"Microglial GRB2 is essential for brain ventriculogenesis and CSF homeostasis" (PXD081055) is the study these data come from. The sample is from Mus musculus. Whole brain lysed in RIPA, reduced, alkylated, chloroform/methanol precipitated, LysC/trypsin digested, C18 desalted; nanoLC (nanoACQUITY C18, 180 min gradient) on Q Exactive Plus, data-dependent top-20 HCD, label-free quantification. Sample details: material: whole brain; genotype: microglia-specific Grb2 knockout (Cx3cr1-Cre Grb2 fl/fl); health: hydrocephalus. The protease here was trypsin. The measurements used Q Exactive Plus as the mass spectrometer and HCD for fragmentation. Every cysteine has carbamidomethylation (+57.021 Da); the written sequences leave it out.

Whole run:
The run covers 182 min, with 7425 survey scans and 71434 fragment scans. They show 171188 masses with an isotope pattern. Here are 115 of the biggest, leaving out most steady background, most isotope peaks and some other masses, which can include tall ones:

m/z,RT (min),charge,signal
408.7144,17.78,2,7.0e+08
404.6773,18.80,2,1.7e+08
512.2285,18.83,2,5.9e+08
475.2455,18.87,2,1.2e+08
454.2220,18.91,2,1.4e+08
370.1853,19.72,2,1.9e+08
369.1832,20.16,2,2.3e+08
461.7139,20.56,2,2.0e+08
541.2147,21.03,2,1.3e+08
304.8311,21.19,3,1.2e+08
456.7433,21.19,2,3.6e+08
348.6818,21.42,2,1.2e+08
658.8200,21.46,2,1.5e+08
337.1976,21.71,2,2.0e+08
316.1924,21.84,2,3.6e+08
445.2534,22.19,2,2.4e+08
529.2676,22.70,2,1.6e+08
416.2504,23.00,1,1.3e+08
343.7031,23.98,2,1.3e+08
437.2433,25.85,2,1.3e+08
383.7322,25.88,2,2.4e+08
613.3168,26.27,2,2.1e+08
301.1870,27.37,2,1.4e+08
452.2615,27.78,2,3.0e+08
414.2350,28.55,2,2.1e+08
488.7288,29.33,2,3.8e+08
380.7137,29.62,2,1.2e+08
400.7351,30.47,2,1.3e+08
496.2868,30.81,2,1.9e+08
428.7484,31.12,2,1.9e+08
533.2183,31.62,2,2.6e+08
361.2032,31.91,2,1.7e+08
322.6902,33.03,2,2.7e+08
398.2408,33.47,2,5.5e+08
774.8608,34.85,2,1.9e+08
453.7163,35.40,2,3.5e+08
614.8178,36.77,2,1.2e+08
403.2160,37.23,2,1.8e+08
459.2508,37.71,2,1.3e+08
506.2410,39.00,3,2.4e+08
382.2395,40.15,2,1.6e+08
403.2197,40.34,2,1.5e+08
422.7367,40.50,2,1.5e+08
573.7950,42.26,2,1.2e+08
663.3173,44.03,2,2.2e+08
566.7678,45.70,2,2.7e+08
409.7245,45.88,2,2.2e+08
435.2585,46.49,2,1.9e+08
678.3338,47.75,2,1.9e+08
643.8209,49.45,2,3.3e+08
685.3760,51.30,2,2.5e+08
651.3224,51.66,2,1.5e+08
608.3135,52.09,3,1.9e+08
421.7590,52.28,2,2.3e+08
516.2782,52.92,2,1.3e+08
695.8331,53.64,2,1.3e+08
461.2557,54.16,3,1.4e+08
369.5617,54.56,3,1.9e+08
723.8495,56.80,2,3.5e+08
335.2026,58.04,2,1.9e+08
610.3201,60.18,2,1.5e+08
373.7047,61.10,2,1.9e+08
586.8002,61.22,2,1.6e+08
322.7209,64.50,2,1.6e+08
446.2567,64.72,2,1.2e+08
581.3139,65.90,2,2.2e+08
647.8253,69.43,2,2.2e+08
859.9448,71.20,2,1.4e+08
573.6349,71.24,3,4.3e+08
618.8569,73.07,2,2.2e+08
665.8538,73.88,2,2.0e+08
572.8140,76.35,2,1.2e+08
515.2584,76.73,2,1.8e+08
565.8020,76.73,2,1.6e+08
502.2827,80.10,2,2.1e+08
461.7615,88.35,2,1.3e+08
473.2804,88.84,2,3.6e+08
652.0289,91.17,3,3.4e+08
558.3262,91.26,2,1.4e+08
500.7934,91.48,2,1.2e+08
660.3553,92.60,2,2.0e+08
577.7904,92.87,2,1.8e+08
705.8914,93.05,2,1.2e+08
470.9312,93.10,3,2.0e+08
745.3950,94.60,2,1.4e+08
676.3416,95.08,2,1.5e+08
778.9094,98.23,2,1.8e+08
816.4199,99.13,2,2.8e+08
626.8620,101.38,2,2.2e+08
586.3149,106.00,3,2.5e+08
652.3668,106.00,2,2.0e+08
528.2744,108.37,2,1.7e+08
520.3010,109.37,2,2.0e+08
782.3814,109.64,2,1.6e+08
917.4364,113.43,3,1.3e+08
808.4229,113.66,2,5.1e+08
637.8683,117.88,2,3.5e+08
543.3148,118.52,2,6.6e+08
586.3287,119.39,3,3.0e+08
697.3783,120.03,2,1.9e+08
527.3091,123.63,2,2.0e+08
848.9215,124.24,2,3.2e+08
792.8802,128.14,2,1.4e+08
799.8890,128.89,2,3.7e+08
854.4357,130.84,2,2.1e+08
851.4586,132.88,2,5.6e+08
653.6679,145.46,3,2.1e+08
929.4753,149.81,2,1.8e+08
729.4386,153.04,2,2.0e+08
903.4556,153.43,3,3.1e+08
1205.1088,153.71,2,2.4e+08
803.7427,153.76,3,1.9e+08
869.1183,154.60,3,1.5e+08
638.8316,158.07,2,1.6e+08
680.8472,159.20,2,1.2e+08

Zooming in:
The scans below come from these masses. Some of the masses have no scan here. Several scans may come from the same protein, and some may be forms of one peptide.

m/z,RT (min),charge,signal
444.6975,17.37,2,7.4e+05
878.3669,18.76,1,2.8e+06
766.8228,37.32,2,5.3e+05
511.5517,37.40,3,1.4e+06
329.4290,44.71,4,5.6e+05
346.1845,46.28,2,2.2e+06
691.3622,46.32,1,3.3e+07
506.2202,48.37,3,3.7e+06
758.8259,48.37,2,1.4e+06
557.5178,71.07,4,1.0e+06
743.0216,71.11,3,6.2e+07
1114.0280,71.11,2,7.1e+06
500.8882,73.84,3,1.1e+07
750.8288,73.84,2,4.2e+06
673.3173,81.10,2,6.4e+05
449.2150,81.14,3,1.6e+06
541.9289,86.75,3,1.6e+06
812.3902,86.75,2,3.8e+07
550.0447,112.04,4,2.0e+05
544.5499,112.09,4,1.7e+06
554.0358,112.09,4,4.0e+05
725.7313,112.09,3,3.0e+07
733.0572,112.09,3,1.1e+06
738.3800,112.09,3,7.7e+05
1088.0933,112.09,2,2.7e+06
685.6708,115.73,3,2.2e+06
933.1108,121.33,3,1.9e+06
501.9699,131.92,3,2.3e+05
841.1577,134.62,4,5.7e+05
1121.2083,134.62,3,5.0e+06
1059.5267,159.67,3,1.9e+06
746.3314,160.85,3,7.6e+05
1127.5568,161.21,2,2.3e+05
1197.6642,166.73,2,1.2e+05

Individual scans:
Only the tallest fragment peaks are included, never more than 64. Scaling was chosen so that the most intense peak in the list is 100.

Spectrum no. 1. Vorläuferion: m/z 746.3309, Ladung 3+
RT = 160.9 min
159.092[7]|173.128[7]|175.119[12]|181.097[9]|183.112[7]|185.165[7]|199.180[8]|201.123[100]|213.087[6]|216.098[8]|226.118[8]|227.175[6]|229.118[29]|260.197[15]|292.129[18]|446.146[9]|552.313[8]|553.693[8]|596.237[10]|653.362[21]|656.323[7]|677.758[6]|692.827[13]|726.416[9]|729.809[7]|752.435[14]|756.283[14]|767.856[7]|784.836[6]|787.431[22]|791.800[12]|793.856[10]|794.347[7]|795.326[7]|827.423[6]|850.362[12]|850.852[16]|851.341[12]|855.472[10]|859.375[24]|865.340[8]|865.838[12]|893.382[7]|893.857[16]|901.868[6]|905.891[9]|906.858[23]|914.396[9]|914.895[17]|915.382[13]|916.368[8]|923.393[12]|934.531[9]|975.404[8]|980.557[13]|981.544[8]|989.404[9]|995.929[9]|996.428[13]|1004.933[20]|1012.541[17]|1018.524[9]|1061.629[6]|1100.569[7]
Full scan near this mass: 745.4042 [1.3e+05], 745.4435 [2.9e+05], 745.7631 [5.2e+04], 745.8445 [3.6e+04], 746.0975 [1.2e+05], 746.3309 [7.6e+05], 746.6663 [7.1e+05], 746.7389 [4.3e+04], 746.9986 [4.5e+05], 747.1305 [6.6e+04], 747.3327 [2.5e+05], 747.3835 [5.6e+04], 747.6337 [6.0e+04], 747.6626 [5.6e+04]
Proposed peptide: DLYQMSDSQLYEAFTFLK + a calcium ion in place of two protons (+37.947 Da) (site open) [40%]
Fragment assignments: y2 (260.197); y6 (726.416); y8 (1018.524); y13(2+) (793.856); y14(2+) (859.375); y16(2+) (1004.933); b2 (229.118); y14-H2O(2+) (850.362); y15-H2O(2+) (914.396); y15-NH3(2+) (914.895); y16-H2O(2+) (995.929); y16-NH3(2+) (996.428); a2 (201.123); internal SQ (216.098); internal YQ (292.129)

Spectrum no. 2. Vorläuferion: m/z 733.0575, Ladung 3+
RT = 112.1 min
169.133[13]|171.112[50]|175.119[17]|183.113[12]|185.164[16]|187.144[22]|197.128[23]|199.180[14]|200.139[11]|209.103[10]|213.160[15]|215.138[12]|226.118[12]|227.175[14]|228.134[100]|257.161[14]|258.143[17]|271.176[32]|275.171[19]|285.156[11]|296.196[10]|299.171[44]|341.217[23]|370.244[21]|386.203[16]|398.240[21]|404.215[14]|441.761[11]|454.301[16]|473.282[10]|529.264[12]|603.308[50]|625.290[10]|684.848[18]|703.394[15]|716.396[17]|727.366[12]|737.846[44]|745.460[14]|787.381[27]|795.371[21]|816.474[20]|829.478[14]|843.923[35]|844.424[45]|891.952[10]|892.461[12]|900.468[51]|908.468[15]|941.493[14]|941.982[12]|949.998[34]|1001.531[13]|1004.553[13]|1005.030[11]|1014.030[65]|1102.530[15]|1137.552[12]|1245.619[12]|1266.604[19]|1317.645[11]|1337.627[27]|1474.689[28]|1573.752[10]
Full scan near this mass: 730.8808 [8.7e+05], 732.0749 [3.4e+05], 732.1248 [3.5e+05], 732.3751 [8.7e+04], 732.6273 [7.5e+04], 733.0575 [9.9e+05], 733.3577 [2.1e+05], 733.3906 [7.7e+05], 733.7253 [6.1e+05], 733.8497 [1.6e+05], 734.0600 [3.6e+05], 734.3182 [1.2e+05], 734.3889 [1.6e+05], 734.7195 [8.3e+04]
Proposed peptide: GLGAVILVHAENGDLIAQEQK + a sodium ion in place of a proton (+21.982 Da) (site open) [90%]
Fragment assignments: y2 (275.171); y3 (404.215); y5 (603.308); y6 (716.396); y7 (829.478); y9 (1001.531); y11 (1266.604); y12 (1337.627); y13 (1474.689); y13(2+) (737.846); y14 (1573.752); y14(2+) (787.381); y15(2+) (843.923); y16(2+) (900.468); y17(2+) (949.998); y19(2+) (1014.030); b2 (171.112); b3 (228.134); b4 (299.171); b5 (398.240); b14(2+) (684.848); y2-H2O (257.161); y2-NH3 (258.143); y3-H2O (386.203); y11-NH3(2+) (625.290); y16-NH3(2+) (891.952); y17-NH3(2+) (941.493); y19-H2O(2+) (1005.030); a3 (200.139); a4 (271.176); a5 (370.244); internal VI-CO (185.164); internal IL-CO (199.180); internal HA (209.103); internal VI (213.160); internal IL (227.175); internal LGAV (341.217); y15(2+) iso1 (844.424); y16-NH3(2+) iso1 (892.461)

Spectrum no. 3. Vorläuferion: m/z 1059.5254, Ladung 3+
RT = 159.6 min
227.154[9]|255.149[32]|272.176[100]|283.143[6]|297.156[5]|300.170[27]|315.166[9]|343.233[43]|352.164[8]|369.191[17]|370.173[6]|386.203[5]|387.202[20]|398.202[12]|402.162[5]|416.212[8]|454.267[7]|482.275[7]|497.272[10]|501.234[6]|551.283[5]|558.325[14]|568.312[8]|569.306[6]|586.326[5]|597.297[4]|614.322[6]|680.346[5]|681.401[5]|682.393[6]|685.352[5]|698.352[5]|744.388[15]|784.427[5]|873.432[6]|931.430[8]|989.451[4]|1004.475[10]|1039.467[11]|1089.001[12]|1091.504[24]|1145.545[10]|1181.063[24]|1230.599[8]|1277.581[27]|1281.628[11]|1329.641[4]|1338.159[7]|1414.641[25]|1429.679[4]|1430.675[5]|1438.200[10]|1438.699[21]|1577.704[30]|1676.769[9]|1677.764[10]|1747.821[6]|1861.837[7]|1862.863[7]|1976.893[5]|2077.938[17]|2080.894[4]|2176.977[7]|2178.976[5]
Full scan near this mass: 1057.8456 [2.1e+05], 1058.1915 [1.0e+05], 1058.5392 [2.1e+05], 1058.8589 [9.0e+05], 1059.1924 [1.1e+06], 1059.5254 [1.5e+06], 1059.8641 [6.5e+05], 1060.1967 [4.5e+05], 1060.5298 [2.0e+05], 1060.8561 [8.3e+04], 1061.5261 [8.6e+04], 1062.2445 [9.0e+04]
Proposed peptide: not identified

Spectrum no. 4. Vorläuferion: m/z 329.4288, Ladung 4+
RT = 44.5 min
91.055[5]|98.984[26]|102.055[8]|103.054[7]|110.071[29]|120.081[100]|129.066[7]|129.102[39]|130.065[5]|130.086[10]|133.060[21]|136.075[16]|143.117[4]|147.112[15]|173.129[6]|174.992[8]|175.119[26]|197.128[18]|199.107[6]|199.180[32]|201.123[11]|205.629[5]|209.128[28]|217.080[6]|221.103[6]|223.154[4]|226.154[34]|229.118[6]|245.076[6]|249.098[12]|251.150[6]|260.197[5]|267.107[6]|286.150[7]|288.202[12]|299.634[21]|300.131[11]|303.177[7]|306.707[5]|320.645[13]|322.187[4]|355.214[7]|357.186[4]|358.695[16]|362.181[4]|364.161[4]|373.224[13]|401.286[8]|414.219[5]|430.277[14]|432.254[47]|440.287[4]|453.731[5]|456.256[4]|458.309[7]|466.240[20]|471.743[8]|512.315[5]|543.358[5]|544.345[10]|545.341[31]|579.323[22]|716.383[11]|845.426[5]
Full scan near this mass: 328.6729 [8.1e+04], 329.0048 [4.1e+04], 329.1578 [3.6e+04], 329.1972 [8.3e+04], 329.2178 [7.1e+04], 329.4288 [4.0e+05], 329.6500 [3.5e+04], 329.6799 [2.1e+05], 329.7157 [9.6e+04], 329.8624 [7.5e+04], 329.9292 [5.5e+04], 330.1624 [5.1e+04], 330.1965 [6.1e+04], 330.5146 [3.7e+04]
Proposed peptide: KPFPEHLYQR [99%]
Fragment assignments: y1 (175.119); y2 (303.177); y3 (466.240); y4 (579.323); y5 (716.383); y5(2+) (358.695); y6 (845.426); y7(2+) (471.743); b2 (226.154); b3 (373.224); y2-NH3 (286.150); b2-NH3 (209.128); b3-H2O (355.214); internal HL-CO (223.154); internal EH-H2O (249.098); internal HL (251.150); internal EH (267.107); internal PEH (364.161); immonium E (102.055); immonium H (110.071); immonium F (120.081); immonium Y (136.075)

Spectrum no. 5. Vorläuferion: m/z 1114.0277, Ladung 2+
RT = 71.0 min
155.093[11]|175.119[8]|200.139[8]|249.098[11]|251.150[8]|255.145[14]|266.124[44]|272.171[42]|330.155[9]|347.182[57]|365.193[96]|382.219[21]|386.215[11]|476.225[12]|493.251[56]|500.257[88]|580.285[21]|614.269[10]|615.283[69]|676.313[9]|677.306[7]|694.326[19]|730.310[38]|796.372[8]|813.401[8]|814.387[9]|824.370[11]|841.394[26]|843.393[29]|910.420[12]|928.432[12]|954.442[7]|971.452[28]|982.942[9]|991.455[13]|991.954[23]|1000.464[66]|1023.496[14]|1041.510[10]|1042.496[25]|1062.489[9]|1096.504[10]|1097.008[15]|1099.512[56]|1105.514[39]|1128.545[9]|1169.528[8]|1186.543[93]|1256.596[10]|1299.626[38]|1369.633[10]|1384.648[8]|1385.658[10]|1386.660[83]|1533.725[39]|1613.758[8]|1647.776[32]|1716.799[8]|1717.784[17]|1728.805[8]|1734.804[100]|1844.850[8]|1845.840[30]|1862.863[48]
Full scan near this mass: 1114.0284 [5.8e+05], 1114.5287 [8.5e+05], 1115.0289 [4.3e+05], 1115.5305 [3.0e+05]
Proposed peptide: NLHQSNFSLSGAQIDDNNPR [99%]
Fragment assignments: y1 (175.119); y2 (272.171); y3 (386.215); y4 (500.257); y5 (615.283); y6 (730.310); y7 (843.393); y8 (971.452); y9 (1042.496); y10 (1099.512); y11 (1186.543); y12 (1299.626); y13 (1386.660); y14 (1533.725); y15 (1647.776); y16 (1734.804); y17 (1862.863); y18(2+) (1000.464); b3 (365.193); b4 (493.251); b5 (580.285); b6 (694.326); b7 (841.394); b8 (928.432); b9 (1041.510); b10 (1128.545); b12 (1256.596); b13 (1384.648); y2-NH3 (255.145); y13-NH3 (1369.633); y16-H2O (1716.799); y16-NH3 (1717.784); y17-H2O (1844.850); y17-NH3 (1845.840); y18-H2O(2+) (991.455); y18-NH3(2+) (991.954); b3-H2O (347.182); b4-NH3 (476.225); b6-H2O (676.313); b6-NH3 (677.306); b7-NH3 (824.370); b8-H2O (910.420); b9-H2O (1023.496); a2 (200.139); a7 (813.401); prec-NH3(2+) (1105.514); internal LH (251.150); internal HQ (266.124); b13 iso1 (1385.658)

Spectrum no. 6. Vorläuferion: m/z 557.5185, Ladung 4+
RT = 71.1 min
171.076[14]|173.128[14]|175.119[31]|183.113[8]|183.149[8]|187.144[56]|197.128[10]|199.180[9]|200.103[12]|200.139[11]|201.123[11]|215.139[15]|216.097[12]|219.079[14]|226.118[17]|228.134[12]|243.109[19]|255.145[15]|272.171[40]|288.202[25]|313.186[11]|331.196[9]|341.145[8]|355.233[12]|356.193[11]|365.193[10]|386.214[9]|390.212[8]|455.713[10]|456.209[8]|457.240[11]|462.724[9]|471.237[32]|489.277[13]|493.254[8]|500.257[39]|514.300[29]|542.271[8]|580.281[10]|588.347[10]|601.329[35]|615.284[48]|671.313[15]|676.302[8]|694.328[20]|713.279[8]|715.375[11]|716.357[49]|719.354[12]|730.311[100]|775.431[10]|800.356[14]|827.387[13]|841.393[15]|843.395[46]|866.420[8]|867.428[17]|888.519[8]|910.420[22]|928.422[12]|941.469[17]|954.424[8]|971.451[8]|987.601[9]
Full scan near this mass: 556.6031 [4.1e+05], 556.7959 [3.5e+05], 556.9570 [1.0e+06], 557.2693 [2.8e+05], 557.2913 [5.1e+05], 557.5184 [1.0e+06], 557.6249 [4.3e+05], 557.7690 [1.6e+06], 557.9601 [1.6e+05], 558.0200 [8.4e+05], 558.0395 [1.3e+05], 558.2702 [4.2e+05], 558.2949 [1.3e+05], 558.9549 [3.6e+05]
Same neutral mass as scan 5, in a different charge state and at about the same time. Shared peaks include scan 5's y1, y2, y3, y4, y5, y6, y7 and y8.
Proposed peptide: NLHQSNFSLSGAQIDDNNPR [99%]
Fragment assignments: y1 (175.119); y2 (272.171); y3 (386.214); y4 (500.257); y5 (615.284); y6 (730.311); y7 (843.395); y8 (971.451); b2 (228.134); b3 (365.193); b4 (493.254); b5 (580.281); b6 (694.328); b7 (841.393); b8 (928.422); y2-NH3 (255.145); y6-NH3 (713.279); y8-NH3 (954.424); b8-H2O (910.420); b8-H2O(2+) (455.713); a2 (200.139); internal SL-CO (173.128); internal SL-H2O (183.113); internal AQ (200.103); internal SL (201.123); internal QS (216.097); internal AQI (313.186)

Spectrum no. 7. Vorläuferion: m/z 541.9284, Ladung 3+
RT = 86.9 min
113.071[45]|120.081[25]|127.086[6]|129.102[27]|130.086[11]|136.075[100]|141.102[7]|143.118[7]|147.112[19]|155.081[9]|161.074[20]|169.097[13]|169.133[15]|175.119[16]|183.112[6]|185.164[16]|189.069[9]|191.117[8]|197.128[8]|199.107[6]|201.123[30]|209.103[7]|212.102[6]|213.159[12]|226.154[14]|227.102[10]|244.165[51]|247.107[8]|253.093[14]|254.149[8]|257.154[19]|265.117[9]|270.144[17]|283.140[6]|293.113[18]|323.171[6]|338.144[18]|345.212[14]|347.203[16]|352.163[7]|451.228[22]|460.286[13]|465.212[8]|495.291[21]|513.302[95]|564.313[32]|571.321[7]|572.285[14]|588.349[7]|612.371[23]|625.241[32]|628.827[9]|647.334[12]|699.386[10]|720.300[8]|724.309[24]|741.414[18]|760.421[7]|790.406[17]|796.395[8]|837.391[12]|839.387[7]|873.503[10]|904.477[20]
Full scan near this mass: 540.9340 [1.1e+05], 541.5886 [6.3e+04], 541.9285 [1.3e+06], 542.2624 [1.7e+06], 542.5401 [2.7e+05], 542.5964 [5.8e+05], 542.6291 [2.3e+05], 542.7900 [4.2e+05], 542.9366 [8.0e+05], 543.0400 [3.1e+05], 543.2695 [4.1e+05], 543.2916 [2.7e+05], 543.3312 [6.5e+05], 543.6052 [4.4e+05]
Proposed peptide: GMYDGPVYEVPATPK [99%]
Fragment assignments: y1 (147.112); y2 (244.165); y3 (345.212); y5 (513.302); y5(2+) (257.154); y6 (612.371); y7 (741.414); y8 (904.477); b2 (189.069); b7 (720.300); y1-H2O (129.102); y1-NH3 (130.086); y2-H2O (226.154); y5-H2O (495.291); a2 (161.074); internal GPV (254.149); internal PAT (270.144); immonium Y (136.075)

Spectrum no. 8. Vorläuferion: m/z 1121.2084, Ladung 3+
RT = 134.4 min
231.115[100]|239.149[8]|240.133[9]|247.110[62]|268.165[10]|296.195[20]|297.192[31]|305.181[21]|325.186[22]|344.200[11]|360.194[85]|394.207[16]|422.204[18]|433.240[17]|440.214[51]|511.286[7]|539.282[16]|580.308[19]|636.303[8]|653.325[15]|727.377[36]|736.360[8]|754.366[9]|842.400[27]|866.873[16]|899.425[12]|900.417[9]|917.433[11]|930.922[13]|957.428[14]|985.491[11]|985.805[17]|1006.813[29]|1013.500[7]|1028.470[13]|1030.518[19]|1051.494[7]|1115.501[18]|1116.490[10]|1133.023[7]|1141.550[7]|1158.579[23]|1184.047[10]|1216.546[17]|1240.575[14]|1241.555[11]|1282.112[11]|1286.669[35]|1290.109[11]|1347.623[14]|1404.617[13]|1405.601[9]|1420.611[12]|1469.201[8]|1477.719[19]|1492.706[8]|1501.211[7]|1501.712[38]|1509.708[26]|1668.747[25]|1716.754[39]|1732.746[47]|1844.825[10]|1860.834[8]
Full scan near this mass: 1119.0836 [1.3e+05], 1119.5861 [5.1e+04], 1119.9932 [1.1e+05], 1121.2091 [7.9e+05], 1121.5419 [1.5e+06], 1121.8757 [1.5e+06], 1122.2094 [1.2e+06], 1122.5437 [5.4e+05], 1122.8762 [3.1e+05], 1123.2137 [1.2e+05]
Proposed peptide: MVIPGGIDVNTYLQKPSQGM[+15.9949]TSADDFFQGTK [99%]
Fragment assignments: y3 (305.181); y4 (433.240); y5 (580.308); y6 (727.377); y7 (842.400); y8 (957.428); y9 (1028.470); y10 (1115.501); y11 (1216.546); y13 (1420.611); y16 (1732.746); y16(2+) (866.873); y17 (1860.834); y17(2+) (930.922); y19(2+) (1051.494); y20(2+) (1133.023); y22(2+) (1240.575); y23(2+) (1290.109); y24(2+) (1347.623); y28(2+) (1509.708); y28(3+) (1006.813); b2 (231.115); b3 (344.200); y16-CH4SO (1668.747); y28-CH4SO(2+) (1477.719); y28-NH3(2+) (1501.211); b22-H2O(2+) (1158.579); internal IPG (268.165); internal IPGG (325.186); internal PGGID (440.214); internal PGGIDV (539.282)

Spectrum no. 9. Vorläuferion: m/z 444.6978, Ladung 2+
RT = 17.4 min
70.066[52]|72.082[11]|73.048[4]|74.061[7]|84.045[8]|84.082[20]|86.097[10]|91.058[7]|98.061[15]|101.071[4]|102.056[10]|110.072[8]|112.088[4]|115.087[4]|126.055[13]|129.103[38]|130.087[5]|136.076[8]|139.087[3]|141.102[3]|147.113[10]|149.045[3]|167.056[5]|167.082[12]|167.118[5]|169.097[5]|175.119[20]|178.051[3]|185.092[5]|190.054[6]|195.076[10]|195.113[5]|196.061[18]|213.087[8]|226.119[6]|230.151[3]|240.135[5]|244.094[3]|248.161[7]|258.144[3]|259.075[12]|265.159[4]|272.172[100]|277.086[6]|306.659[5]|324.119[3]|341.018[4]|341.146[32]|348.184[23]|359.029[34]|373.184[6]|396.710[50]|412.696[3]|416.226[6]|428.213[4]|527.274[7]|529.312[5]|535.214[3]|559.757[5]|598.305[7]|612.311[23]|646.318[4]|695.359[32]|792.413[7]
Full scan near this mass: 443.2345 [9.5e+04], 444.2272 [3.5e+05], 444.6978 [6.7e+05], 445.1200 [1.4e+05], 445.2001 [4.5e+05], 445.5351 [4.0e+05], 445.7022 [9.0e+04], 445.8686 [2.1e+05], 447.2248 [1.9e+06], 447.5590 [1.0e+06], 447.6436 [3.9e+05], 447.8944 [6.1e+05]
Proposed peptide: EM[+15.9949]PQDPR [85%]
Fragment assignments: y1 (175.119); y2 (272.172); y5 (612.311); y5(2+) (306.659); b2 (277.086); b2-CH4SO (213.087); b2-H2O (259.075); a1 (102.056); prec-CH4SO(2+) (412.696); internal PQD (341.146); immonium P (70.066); immonium E-H2O (84.045); immonium Q (101.071); immonium R-NH3 (112.088)

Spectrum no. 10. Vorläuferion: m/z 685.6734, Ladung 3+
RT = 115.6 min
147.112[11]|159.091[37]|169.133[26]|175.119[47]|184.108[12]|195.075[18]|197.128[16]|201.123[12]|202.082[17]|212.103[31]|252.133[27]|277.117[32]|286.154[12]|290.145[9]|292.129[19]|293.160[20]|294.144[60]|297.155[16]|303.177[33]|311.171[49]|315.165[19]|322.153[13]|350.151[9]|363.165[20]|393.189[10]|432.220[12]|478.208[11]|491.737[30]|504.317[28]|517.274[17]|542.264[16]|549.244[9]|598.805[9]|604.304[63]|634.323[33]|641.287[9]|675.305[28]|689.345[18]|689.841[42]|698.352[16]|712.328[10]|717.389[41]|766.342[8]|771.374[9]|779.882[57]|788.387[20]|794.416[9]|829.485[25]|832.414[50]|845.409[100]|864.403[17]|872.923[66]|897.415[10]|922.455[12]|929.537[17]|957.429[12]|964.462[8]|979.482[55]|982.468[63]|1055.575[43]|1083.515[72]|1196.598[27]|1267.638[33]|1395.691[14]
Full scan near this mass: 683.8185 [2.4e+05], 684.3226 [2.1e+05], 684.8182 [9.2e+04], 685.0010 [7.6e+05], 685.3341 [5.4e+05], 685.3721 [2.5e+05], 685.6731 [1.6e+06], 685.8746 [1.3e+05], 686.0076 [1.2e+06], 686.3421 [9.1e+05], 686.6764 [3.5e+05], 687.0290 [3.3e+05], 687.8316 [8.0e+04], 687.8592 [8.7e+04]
Proposed peptide: NPVWYQALTHGLNEEQR [99%]
Fragment assignments: y1 (175.119); y2 (303.177); y3 (432.220); y5 (675.305); y7 (845.409); y8 (982.468); y8(2+) (491.737); y9 (1083.515); y9(2+) (542.264); y10 (1196.598); y10(2+) (598.805); y12 (1395.691); y12(2+) (698.352); y13(2+) (779.882); y14(2+) (872.923); y15(2+) (922.455); b2 (212.103); b3 (311.171); y2-NH3 (286.154); y8-H2O (964.462); y12-H2O(2+) (689.345); y12-NH3(2+) (689.841); y14-NH3(2+) (864.403); b2-NH3 (195.075); b3-H2O (293.160); b3-NH3 (294.144); a2 (184.108); internal PV-CO (169.133); internal PV (197.128); internal YQ (292.129); internal WY-CO (322.153); internal WY (350.151); internal YQA (363.165); internal WYQ (478.208); internal WYQA (549.244); immonium W (159.091)

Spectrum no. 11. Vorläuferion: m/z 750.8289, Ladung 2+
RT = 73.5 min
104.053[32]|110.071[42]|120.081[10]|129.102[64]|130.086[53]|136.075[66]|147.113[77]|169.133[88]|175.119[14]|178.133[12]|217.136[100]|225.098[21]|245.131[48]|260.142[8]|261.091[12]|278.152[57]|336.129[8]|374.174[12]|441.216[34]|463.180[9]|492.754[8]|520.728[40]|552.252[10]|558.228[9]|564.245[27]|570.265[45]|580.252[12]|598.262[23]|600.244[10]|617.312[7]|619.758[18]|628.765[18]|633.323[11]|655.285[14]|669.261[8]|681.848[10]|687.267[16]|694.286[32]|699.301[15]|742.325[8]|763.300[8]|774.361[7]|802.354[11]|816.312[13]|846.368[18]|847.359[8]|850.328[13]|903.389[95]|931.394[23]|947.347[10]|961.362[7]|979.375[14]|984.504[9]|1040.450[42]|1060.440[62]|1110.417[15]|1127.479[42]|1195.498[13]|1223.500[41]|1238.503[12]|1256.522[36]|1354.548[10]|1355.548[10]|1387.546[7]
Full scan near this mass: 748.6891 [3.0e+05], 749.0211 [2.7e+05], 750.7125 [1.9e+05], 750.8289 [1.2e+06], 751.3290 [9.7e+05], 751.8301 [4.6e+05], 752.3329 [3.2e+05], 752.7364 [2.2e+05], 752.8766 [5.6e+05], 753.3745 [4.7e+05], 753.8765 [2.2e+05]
Proposed peptide: LMESHGFEEYMK [99%]
Fragment assignments: y1 (147.113); y2 (278.152); y3 (441.216); y5 (699.301); y6 (846.368); y7 (903.389); y8 (1040.450); y8(2+) (520.728); y9 (1127.479); y9(2+) (564.245); y10 (1256.522); y10(2+) (628.765); y11(2+) (694.286); b2 (245.131); b3 (374.174); b5 (598.262); b6 (655.285); b7 (802.354); b8 (931.394); b9 (1060.440); b10 (1223.500); b11 (1354.548); y1-H2O (129.102); y1-NH3 (130.086); y2-H2O (260.142); y4-H2O (552.252); y10-H2O (1238.503); y10-H2O(2+) (619.758); b5-H2O (580.252); a2 (217.136); a5 (570.265); a7 (774.361); internal SH (225.098); internal ME (261.091); internal GFEE (463.180); immonium M (104.053); immonium H (110.071); immonium F (120.081); immonium Y (136.075); b11 iso1 (1355.548)

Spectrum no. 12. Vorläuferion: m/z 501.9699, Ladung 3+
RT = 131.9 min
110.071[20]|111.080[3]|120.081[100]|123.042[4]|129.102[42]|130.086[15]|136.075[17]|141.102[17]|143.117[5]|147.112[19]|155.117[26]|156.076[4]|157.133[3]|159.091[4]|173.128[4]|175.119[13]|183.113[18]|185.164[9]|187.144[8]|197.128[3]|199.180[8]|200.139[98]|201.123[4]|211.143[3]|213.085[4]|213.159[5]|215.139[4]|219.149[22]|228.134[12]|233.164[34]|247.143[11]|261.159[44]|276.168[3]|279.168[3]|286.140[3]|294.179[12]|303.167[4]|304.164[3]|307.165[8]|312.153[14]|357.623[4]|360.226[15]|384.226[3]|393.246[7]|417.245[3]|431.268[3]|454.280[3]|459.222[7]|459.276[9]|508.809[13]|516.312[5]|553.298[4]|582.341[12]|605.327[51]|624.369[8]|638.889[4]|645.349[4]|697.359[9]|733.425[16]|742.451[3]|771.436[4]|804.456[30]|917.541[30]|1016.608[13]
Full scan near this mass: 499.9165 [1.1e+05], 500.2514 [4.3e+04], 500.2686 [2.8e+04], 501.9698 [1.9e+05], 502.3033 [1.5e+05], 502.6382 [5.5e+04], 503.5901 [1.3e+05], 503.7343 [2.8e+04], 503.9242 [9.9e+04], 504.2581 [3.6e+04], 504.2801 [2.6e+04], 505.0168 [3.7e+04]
Proposed peptide: NILFVIAKPDVFK [99%]
Fragment assignments: y1 (147.112); y2 (294.179); y3 (393.246); y3(2+) (197.128); y5 (605.327); y5(2+) (303.167); y6 (733.425); y7 (804.456); y8 (917.541); y8(2+) (459.276); y9 (1016.608); y9(2+) (508.809); y10(2+) (582.341); y11(2+) (638.889); b2 (228.134); y1-H2O (129.102); y1-NH3 (130.086); y2-H2O (276.168); a2 (200.139); internal VI-CO (185.164); internal PD (213.085); internal VI (213.159); internal FV-CO (219.149); internal LF-CO (233.164); internal FV (247.143); internal LF (261.159); internal PDV (312.153); internal LFV (360.226); internal PDVF (459.222); immonium F (120.081)

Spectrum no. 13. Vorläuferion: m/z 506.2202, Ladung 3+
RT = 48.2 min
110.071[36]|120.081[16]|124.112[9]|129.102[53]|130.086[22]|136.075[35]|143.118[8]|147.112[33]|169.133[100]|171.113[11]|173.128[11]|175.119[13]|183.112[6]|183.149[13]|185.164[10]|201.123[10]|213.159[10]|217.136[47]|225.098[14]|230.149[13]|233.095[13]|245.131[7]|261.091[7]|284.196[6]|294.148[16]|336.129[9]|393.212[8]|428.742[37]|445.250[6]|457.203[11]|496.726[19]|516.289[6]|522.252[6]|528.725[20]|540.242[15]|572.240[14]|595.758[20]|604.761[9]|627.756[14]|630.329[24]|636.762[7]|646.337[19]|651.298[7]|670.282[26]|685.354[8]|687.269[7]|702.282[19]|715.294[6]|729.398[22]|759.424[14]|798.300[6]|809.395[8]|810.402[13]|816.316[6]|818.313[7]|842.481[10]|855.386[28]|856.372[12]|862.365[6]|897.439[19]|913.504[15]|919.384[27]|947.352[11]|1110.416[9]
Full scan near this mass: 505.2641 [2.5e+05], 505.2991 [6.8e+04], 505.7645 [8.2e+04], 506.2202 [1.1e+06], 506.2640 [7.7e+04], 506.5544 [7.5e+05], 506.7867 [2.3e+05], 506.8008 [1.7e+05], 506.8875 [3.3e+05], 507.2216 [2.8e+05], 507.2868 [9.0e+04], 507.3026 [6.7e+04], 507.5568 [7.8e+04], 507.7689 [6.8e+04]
Against scan 11, this peptide measures about 16.00 Da heavier. Shared peaks include that scan's b2 and y1. Moved by the same mass, divided by the ion's charge: scan 11's y2 to 294.148, y5 to 715.294, y6 to 862.365, y7 to 919.384, y8(2+) to 528.725.
Proposed peptide: LMESHGFEEYM[+15.9949]K [99%]
Fragment assignments: y1 (147.112); y2 (294.148); y5 (715.294); y6 (862.365); y7 (919.384); y8(2+) (528.725); y9(2+) (572.240); y10(2+) (636.762); y11(2+) (702.282); b2 (245.131); y1-H2O (129.102); y1-NH3 (130.086); y2-CH4SO (230.149); y3-CH4SO (393.212); y4-CH4SO (522.252); y5-CH4SO (651.298); y7-CH4SO (855.386); y8-CH4SO(2+) (496.726); y9-CH4SO(2+) (540.242); y10-CH4SO(2+) (604.761); y10-H2O(2+) (627.756); y11-CH4SO(2+) (670.282); a2 (217.136); immonium H (110.071); immonium F (120.081); immonium Y (136.075)

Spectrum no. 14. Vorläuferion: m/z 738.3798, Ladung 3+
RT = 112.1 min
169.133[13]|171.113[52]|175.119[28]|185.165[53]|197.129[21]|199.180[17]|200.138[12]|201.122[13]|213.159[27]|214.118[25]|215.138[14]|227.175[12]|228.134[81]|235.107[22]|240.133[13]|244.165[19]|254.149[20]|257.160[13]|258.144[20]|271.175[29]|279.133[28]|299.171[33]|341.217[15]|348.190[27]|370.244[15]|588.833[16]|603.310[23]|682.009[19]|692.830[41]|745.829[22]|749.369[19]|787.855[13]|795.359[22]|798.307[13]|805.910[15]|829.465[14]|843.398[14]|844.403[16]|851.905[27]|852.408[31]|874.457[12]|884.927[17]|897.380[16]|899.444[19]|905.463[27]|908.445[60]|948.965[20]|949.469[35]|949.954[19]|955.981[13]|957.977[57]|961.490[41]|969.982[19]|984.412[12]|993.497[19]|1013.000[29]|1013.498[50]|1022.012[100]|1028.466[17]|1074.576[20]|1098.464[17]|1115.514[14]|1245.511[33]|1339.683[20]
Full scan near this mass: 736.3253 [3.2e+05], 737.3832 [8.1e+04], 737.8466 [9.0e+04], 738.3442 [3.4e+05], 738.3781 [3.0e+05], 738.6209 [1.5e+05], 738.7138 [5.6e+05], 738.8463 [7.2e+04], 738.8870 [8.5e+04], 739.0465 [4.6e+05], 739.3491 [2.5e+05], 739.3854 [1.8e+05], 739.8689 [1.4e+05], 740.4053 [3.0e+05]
Against scan 2, the neutral mass is about 15.97 Da heavier. Recurring here: scan 2's b2, b3, b4, y5 and y7. Moved by the same mass, divided by the ion's charge: that scan's b14(2+) to 692.830, y13(2+) to 745.829, y14(2+) to 795.359, y15(2+) to 851.905, y16(2+) to 908.445.
Proposed peptide: GLGAVILVHAENGDLIAQEQK with a calcium ion in place of two protons (+37.947 Da); the site is not settled [90%]
Fragment assignments: y5 (603.310); y7 (829.465); y13(2+) (745.829); y14(2+) (795.359); y15(2+) (851.905); y16(2+) (908.445); y17(2+) (957.977); y18(2+) (993.497); y19(2+) (1022.012); b2 (171.113); b3 (228.134); b4 (299.171); b14(2+) (692.830); b15(2+) (749.369); b16(2+) (805.910); b18(2+) (905.463); b19(2+) (969.982); y2-H2O (257.160); y2-NH3 (258.144); y15-NH3(2+) (843.398); y16-H2O(2+) (899.444); y17-H2O(2+) (948.965); y17-NH3(2+) (949.469); y19-H2O(2+) (1013.000); y19-NH3(2+) (1013.498); a3 (200.138); a4 (271.175); internal VI-CO (185.165); internal IL-CO (199.180); internal VI (213.159); internal IL (227.175); internal LGAV (341.217); y15(2+) iso1 (852.408)

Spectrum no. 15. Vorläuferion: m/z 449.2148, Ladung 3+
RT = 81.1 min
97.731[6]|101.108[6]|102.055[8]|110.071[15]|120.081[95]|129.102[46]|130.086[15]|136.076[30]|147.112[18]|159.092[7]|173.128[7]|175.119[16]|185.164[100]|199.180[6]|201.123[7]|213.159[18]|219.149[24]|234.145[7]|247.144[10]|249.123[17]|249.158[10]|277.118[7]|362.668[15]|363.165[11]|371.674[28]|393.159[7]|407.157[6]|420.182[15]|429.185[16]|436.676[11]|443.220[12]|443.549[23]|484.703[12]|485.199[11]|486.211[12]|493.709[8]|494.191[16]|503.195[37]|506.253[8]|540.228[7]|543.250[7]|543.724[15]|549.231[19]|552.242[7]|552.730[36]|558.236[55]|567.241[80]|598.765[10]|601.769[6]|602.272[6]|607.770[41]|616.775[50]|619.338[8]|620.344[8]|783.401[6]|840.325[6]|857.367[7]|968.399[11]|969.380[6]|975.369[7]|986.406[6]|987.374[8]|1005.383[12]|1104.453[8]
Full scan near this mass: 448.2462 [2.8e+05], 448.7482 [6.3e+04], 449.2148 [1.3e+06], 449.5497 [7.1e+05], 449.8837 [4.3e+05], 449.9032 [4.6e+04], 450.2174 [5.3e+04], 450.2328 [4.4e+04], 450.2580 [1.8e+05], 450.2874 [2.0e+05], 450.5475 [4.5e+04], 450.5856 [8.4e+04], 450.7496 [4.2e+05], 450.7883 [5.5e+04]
Proposed peptide: IVFEDGNISVSK with a calcium ion in place of two protons (+37.947 Da) (unlocalised) [90%]
Fragment assignments: y1 (147.112); y2 (234.145); y8 (857.367); y8(2+) (429.185); y9 (986.406); y9(2+) (493.709); y10(2+) (567.241); y11(2+) (616.775); b2 (213.159); y1-H2O (129.102); y1-NH3 (130.086); y8-H2O(2+) (420.182); y9-H2O (968.399); y9-NH3 (969.380); y9-H2O(2+) (484.703); y9-NH3(2+) (485.199); y10-H2O(2+) (558.236); y11-H2O(2+) (607.770); a2 (185.164); internal IS-CO (173.128); internal IS (201.123); internal VF-CO (219.149); internal VF (247.144); internal FE-CO (249.123); internal FE (277.118); immonium K (101.108); immonium E (102.055); immonium F (120.081)

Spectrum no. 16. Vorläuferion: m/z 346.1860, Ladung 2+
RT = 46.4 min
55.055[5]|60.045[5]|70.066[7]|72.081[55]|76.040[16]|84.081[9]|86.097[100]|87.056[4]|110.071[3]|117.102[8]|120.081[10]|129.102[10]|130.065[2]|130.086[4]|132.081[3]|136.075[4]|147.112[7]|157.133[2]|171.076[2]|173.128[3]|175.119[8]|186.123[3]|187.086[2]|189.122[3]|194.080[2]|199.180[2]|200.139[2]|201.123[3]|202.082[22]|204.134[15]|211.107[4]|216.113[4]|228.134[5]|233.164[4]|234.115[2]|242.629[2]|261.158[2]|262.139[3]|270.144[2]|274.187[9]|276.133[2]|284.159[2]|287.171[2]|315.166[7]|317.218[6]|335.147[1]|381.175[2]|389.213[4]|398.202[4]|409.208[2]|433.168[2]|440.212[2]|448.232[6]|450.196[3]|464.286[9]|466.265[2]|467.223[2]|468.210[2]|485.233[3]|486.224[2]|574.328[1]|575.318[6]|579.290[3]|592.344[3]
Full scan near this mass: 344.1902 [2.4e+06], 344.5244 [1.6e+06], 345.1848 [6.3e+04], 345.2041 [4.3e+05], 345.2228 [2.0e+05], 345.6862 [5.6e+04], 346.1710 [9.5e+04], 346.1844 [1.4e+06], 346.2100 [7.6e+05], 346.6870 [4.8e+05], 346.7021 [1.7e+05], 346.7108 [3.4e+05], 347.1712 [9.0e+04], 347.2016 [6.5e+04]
Proposed peptide: SNITSLG [95%]
Fragment assignments: y1 (76.040); y2 (189.122); b2 (202.082); b3 (315.166); b4-H2O (398.202); b5-H2O (485.233); b5-NH3 (486.224); a1 (60.045); a3 (287.171); immonium L/I (86.097); immonium N (87.056)

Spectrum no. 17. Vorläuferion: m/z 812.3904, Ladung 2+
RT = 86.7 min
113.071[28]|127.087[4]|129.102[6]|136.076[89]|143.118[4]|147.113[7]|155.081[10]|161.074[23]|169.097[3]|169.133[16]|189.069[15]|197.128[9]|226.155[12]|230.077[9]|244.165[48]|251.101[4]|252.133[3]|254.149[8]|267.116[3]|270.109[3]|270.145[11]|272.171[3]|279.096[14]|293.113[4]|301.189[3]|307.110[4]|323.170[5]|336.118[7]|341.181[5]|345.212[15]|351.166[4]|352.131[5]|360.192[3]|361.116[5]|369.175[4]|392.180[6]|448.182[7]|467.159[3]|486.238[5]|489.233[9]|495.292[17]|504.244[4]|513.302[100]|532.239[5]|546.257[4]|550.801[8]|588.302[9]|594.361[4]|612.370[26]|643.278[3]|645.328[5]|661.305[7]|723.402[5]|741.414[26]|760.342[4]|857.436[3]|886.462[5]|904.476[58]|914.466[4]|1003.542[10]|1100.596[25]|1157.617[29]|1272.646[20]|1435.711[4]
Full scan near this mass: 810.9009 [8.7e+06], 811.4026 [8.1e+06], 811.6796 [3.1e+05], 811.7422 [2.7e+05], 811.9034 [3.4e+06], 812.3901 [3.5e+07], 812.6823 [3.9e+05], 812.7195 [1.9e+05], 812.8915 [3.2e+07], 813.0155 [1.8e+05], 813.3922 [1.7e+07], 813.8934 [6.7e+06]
Same neutral mass as scan 7, in a different charge state and at about the same time. The peaks in common include that scan's b2, y1, y2, y3, y5, y6, y7 and y8.
Proposed peptide: GMYDGPVYEVPATPK [99%]
Fragment assignments: y1 (147.113); y2 (244.165); y3 (345.212); y5 (513.302); y6 (612.370); y7 (741.414); y8 (904.476); y9 (1003.542); y10 (1100.596); y10(2+) (550.801); y11 (1157.617); y12 (1272.646); y13 (1435.711); b2 (189.069); b3 (352.131); b4 (467.159); y1-H2O (129.102); y2-H2O (226.155); y5-H2O (495.292); y6-H2O (594.361); y7-H2O (723.402); y8-H2O (886.462); a2 (161.074); internal GP-CO (127.087); internal GP (155.081); internal PA (169.097); internal PV-CO (169.133); internal PV (197.128); internal YD-CO (251.101); internal PAT-H2O (252.133); internal GPV (254.149); internal DGP (270.109); internal PAT (270.145); internal YD (279.096); internal YE (293.113); internal YDG (336.118); internal PVY (360.192); internal DGPV (369.175); internal VYE (392.180); internal PVYE (489.233); internal PVYEV (588.302); immonium Y (136.076)

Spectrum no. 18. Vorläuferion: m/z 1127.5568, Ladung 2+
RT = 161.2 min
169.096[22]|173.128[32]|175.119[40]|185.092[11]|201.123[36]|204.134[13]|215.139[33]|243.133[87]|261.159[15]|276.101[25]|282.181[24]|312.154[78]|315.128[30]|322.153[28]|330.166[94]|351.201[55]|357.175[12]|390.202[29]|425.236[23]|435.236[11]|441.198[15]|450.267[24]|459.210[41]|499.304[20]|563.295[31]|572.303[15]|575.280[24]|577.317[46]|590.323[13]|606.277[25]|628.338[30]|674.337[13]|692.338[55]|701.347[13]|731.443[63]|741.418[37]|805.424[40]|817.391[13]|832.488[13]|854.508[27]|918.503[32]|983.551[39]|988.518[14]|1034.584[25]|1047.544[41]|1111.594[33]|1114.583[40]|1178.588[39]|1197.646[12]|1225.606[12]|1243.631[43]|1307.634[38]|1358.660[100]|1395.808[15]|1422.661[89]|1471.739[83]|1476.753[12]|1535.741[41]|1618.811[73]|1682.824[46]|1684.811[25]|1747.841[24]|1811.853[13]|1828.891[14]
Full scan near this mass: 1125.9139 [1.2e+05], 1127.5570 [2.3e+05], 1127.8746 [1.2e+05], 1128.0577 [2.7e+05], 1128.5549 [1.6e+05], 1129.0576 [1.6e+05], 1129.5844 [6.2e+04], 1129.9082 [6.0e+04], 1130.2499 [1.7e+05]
Proposed peptide: IESLEFLDEMELLEQLM[+15.9949]R [99%]
Fragment assignments: y1 (175.119); y2 (322.153); y3 (435.236); y4 (563.295); y5 (692.338); y6 (805.424); y7 (918.503); y8 (1047.544); y9 (1178.588); y10 (1307.634); y11 (1422.661); y12 (1535.741); y13 (1682.824); y14 (1811.853); b2 (243.133); b3 (330.166); y5-CH4SO (628.338); y5-H2O (674.337); y6-CH4SO (741.418); y7-CH4SO (854.508); y8-CH4SO (983.551); y9-CH4SO (1114.583); y10-CH4SO (1243.631); y11-CH4SO (1358.660); y12-CH4SO (1471.739); y13-CH4SO (1618.811); b3-H2O (312.154); b4-H2O (425.236); b6-H2O (701.347); a2 (215.139); internal SL-CO (173.128); internal SL (201.123); internal FL (261.159); internal LEF (390.202); internal ESLE (459.210)

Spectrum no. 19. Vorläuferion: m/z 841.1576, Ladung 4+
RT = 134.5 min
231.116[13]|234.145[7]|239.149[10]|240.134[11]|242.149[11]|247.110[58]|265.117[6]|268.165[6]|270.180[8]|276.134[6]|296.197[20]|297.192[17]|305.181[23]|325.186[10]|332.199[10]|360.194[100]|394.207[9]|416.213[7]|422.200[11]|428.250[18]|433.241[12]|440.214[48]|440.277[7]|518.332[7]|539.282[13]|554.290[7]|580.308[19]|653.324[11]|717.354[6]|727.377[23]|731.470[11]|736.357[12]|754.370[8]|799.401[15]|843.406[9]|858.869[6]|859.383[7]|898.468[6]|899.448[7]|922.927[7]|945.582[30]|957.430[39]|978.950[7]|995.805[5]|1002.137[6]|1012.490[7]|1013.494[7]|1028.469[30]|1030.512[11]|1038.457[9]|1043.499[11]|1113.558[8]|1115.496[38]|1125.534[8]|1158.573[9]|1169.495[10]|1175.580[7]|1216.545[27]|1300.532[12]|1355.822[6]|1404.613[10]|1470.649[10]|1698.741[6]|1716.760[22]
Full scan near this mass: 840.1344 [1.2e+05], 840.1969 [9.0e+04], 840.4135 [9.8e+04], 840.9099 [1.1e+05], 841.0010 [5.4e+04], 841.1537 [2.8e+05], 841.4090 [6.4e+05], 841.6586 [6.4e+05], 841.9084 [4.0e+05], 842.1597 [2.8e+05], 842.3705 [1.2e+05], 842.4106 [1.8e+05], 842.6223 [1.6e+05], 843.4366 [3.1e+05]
The same neutral mass as scan 8, in a different charge state and at about the same time. A modification may sit on another residue here, which would move the fragments between the two sites. Shared peaks include that scan's y3, y4, y5, y6, y8, y9, y10 and y11.
Proposed peptide: M[+15.9949]VIPGGIDVNTYLQKPSQGMTSADDFFQGTK [99%]
Fragment assignments: y3 (305.181); y4 (433.241); y5 (580.308); y6 (727.377); y8 (957.430); y9 (1028.469); y10 (1115.496); y11 (1216.545); y13 (1404.613); y16 (1716.760); y17(2+) (922.927); y19(2+) (1043.499); b2 (247.110); b3 (360.194); b8 (799.401); b9 (898.468); b11 (1113.558); y4-NH3 (416.213); y16-H2O (1698.741); b3-CH4SO (296.197); b22-H2O(2+) (1158.573); a3 (332.199); internal LQ (242.149); internal TY (265.117); internal IPG (268.165); internal FQ (276.134); internal IPGG (325.186); internal PGGID (440.214); internal PGGIDV (539.282)

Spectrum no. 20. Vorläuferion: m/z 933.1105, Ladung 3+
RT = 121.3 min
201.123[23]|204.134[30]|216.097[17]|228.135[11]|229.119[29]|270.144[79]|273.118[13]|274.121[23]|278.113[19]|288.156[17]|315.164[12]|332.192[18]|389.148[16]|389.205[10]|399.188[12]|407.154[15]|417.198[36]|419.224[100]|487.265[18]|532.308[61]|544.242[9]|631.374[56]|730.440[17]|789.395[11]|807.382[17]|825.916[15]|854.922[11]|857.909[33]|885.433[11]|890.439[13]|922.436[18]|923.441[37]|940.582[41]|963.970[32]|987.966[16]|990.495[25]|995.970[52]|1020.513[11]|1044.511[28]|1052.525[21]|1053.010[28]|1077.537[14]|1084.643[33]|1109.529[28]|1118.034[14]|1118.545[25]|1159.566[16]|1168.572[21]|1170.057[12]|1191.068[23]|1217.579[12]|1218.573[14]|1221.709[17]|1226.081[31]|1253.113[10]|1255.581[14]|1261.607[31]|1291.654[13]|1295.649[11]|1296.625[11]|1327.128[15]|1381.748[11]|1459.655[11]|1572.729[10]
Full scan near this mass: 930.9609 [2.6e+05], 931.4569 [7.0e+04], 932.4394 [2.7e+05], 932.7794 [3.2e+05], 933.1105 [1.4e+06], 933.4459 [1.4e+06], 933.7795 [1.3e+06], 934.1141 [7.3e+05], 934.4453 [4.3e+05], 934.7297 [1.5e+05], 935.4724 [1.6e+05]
Proposed peptide: STVEYNIFEGM[+15.9949]ECHGSPLVVISQGK [99%]
Fragment assignments: y2 (204.134); y3 (332.192); y4 (419.224); y5 (532.308); y6 (631.374); y7 (730.440); y9 (940.582); y11 (1084.643); y12 (1221.709); y13 (1381.748); y16(2+) (857.909); y17(2+) (922.436); y18(2+) (995.970); y19(2+) (1052.525); y20(2+) (1109.529); y21(2+) (1191.068); y22(2+) (1255.581); b3 (288.156); b4 (417.198); b7 (807.382); y3-NH3 (315.164); y16-CH4SO(2+) (825.916); y17-CH4SO(2+) (890.439); y18-CH4SO(2+) (963.970); y19-CH4SO(2+) (1020.513); y20-CH4SO(2+) (1077.537); y23-NH3(2+) (1296.625); b3-H2O (270.144); b4-H2O (399.188); a4 (389.205); internal TV (201.123); internal SQ (216.097); internal NI (228.135); internal VE (229.119); internal SQG (273.118); internal YN (278.113); internal EYN-H2O (389.148); internal EYN (407.154)

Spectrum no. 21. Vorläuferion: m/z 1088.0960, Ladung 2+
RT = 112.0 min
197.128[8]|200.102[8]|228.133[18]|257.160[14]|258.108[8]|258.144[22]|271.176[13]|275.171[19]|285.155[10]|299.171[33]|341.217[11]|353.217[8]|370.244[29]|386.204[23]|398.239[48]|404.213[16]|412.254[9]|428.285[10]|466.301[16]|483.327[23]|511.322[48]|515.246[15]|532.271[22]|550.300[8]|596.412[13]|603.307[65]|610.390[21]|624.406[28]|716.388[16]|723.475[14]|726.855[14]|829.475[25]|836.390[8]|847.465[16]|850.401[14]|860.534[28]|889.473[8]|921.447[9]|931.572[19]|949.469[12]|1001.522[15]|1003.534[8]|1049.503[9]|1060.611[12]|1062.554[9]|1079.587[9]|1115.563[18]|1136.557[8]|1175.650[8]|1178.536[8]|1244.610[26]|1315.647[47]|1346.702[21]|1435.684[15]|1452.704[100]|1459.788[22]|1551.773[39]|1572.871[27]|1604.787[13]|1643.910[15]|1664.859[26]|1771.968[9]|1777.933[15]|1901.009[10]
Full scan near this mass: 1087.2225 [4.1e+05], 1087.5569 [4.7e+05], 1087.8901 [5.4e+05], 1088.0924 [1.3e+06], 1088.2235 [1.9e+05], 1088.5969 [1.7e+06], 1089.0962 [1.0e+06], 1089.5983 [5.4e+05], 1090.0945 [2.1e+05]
Against scan 2, this peptide measures about 21.97 Da lighter. Shared peaks include scan 2's b4, b5, y2, y3, y5, y6, y7 and y9. Moved by the same mass, divided by the ion's charge: that scan's y11 to 1244.610, y12 to 1315.647, y13 to 1452.704, y13(2+) to 726.855, y14 to 1551.773.
Proposed peptide: GLGAVILVHAENGDLIAQEQK [99%]
Fragment assignments: y2 (275.171); y3 (404.213); y4 (532.271); y5 (603.307); y6 (716.388); y7 (829.475); y9 (1001.522); y10 (1115.563); y11 (1244.610); y12 (1315.647); y13 (1452.704); y13(2+) (726.855); y14 (1551.773); y15 (1664.859); y16 (1777.933); y16(2+) (889.473); b3 (228.133); b4 (299.171); b5 (398.239); b6 (511.322); b7 (624.406); b8 (723.475); b9 (860.534); b10 (931.572); b11 (1060.611); b14 (1346.702); b15 (1459.788); b16 (1572.871); b17 (1643.910); b18 (1771.968); b19 (1901.009); y2-H2O (257.160); y2-NH3 (258.144); y3-H2O (386.204); y4-NH3 (515.246); y13-NH3 (1435.684); a4 (271.176); a5 (370.244); a6 (483.327); a7 (596.412); internal AQ (200.102); internal QE (258.108); internal LGAV (341.217)

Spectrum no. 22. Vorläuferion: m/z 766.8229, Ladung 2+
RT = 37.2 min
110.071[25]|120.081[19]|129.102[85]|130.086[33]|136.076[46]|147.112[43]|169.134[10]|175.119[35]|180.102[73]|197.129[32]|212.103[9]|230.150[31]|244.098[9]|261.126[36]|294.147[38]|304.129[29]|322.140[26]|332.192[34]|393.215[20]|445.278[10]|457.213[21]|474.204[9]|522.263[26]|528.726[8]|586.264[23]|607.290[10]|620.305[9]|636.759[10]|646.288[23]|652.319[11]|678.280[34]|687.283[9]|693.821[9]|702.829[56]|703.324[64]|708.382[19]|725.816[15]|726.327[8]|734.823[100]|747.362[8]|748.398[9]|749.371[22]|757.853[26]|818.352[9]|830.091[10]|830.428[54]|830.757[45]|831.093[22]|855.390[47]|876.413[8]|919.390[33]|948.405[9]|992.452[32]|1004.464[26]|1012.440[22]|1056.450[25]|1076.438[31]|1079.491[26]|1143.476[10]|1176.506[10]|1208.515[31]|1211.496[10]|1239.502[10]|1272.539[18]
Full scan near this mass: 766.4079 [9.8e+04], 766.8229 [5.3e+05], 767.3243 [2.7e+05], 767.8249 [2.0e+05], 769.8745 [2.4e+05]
Against scan 13, this peptide measures about 15.99 Da heavier. Shared peaks include that scan's y1, y2, y7, y8(2+) and y10(2+). Shifted by that mass: scan 13's b2 to 261.126.
Proposed peptide: LM[+15.9949]ESHGFEEYM[+15.9949]K [99%]
Fragment assignments: y1 (147.112); y2 (294.147); y3 (457.213); y4 (586.264); y7 (919.390); y8 (1056.450); y8(2+) (528.726); y9 (1143.476); y10 (1272.539); y10(2+) (636.759); b2 (261.126); b7 (818.352); b8(2+) (474.204); b9 (1076.438); b10 (1239.502); y1-H2O (129.102); y1-NH3 (130.086); y2-CH4SO (230.150); y3-CH4SO (393.215); y7-CH4SO (855.390); y8-CH4SO (992.452); b2-CH4SO (197.129); b9-CH4SO (1012.440); prec-CH4SO(2+) (734.823); immonium H (110.071); immonium F (120.081); immonium Y (136.076)

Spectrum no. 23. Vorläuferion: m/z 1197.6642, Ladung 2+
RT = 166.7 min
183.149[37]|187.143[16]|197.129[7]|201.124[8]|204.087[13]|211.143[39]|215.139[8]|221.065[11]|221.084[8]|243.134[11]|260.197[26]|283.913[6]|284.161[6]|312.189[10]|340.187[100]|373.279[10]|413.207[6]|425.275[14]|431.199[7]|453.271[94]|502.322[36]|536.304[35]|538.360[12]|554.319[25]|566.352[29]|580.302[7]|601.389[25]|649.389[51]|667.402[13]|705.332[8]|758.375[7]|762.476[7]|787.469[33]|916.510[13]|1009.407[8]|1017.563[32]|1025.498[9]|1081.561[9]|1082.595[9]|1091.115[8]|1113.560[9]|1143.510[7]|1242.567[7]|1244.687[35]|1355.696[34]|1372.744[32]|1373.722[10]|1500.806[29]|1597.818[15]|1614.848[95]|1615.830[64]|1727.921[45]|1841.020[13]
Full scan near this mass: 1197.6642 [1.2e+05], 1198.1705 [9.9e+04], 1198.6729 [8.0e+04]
Proposed peptide: TLPLELINQQNLTEWVEILK [99%]
Fragment assignments: y2 (260.197); y3 (373.279); y4 (502.322); y5 (601.389); y6 (787.469); y7 (916.510); y8 (1017.563); y10 (1244.687); y11 (1372.744); y12 (1500.806); y13 (1614.848); y14 (1727.921); y15 (1841.020); b2 (215.139); b3 (312.189); b4 (425.275); b5 (554.319); b6 (667.402); y13-NH3 (1597.818); b2-H2O (197.129); b5-H2O (536.304); b6-H2O (649.389); b7-H2O (762.476); a2 (187.143); internal LP-CO (183.149); internal LP (211.143); internal LE (243.134); internal PLE (340.187); internal LPLE (453.271); internal PLELI (566.352)

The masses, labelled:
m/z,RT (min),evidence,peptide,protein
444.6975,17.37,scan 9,EM[+15.9949]PQDPR,Sgta
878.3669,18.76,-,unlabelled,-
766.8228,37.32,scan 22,LM[+15.9949]ESHGFEEYM[+15.9949]K,Fabp5
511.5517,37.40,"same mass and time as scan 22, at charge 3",LM[+15.9949]ESHGFEEYM[+15.9949]K,Fabp5
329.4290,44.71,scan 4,KPFPEHLYQR,Crmp1
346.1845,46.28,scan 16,SNITSLG,Crmp1
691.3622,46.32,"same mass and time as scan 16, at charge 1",SNITSLG,Crmp1
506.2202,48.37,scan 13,LMESHGFEEYM[+15.9949]K,Fabp5
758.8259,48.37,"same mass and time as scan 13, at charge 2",LMESHGFEEYM[+15.9949]K,Fabp5
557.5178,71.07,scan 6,NLHQSNFSLSGAQIDDNNPR,Crmp1
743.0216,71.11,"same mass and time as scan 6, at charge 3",NLHQSNFSLSGAQIDDNNPR,Crmp1
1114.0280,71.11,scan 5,NLHQSNFSLSGAQIDDNNPR,Crmp1
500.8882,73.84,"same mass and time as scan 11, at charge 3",LMESHGFEEYMK,Fabp5
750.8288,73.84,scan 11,LMESHGFEEYMK,Fabp5
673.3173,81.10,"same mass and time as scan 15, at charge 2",IVFEDGNISVSK with a calcium ion in place of two protons (+37.947 Da) (unlocalised),Crmp1
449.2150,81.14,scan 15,IVFEDGNISVSK + a calcium ion in place of two protons (+37.947 Da) (site open),Crmp1
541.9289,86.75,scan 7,GMYDGPVYEVPATPK,Crmp1
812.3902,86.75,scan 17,GMYDGPVYEVPATPK,Crmp1
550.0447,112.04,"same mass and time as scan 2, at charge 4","GLGAVILVHAENGDLIAQEQK plus a sodium ion in place of a proton (+21.982 Da), site not determined",Crmp1
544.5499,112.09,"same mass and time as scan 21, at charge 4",GLGAVILVHAENGDLIAQEQK,Crmp1
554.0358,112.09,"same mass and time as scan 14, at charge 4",GLGAVILVHAENGDLIAQEQK with a calcium ion in place of two protons (+37.947 Da) (unlocalised),Crmp1
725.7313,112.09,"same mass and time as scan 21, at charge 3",GLGAVILVHAENGDLIAQEQK,Crmp1
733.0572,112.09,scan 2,"GLGAVILVHAENGDLIAQEQK and a sodium ion in place of a proton (+21.982 Da), position not fixed by the fragments",Crmp1
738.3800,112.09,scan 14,"GLGAVILVHAENGDLIAQEQK and a calcium ion in place of two protons (+37.947 Da), position not fixed by the fragments",Crmp1
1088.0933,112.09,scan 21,GLGAVILVHAENGDLIAQEQK,Crmp1
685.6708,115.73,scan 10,NPVWYQALTHGLNEEQR,Ipo7
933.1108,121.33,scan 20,STVEYNIFEGM[+15.9949]ECHGSPLVVISQGK,Crmp1
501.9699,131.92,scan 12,NILFVIAKPDVFK,Nacad
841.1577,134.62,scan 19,M[+15.9949]VIPGGIDVNTYLQKPSQGMTSADDFFQGTK,Crmp1
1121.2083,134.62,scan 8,MVIPGGIDVNTYLQKPSQGM[+15.9949]TSADDFFQGTK,Crmp1
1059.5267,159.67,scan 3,unlabelled,-
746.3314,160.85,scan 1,DLYQMSDSQLYEAFTFLK with a calcium ion in place of two protons (+37.947 Da) (unlocalised) (only a guess),"Crmp1, if the peptide is right"
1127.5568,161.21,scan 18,IESLEFLDEMELLEQLM[+15.9949]R,Lcmt1
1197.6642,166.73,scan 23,TLPLELINQQNLTEWVEILK,Ipo7

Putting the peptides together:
- Scans 2, 4, 5, 6, 7, 8, 14, 15, 16, 17, 19, 20 and 21: 8 peptides of Dihydropyrimidinase-related protein 1 (Crmp1, P97427). These scans cover residues 64-94, 190-210, 427-463, 472-481, 497-511, 533-552 and 566-572 of its 572 residues. Scan 1 may belong here too.
- Scans 10 and 23: 2 peptides of Importin-7 (Ipo7, Q9EPL8). These scans cover residues 214-233 and 973-989 of its 1038 residues.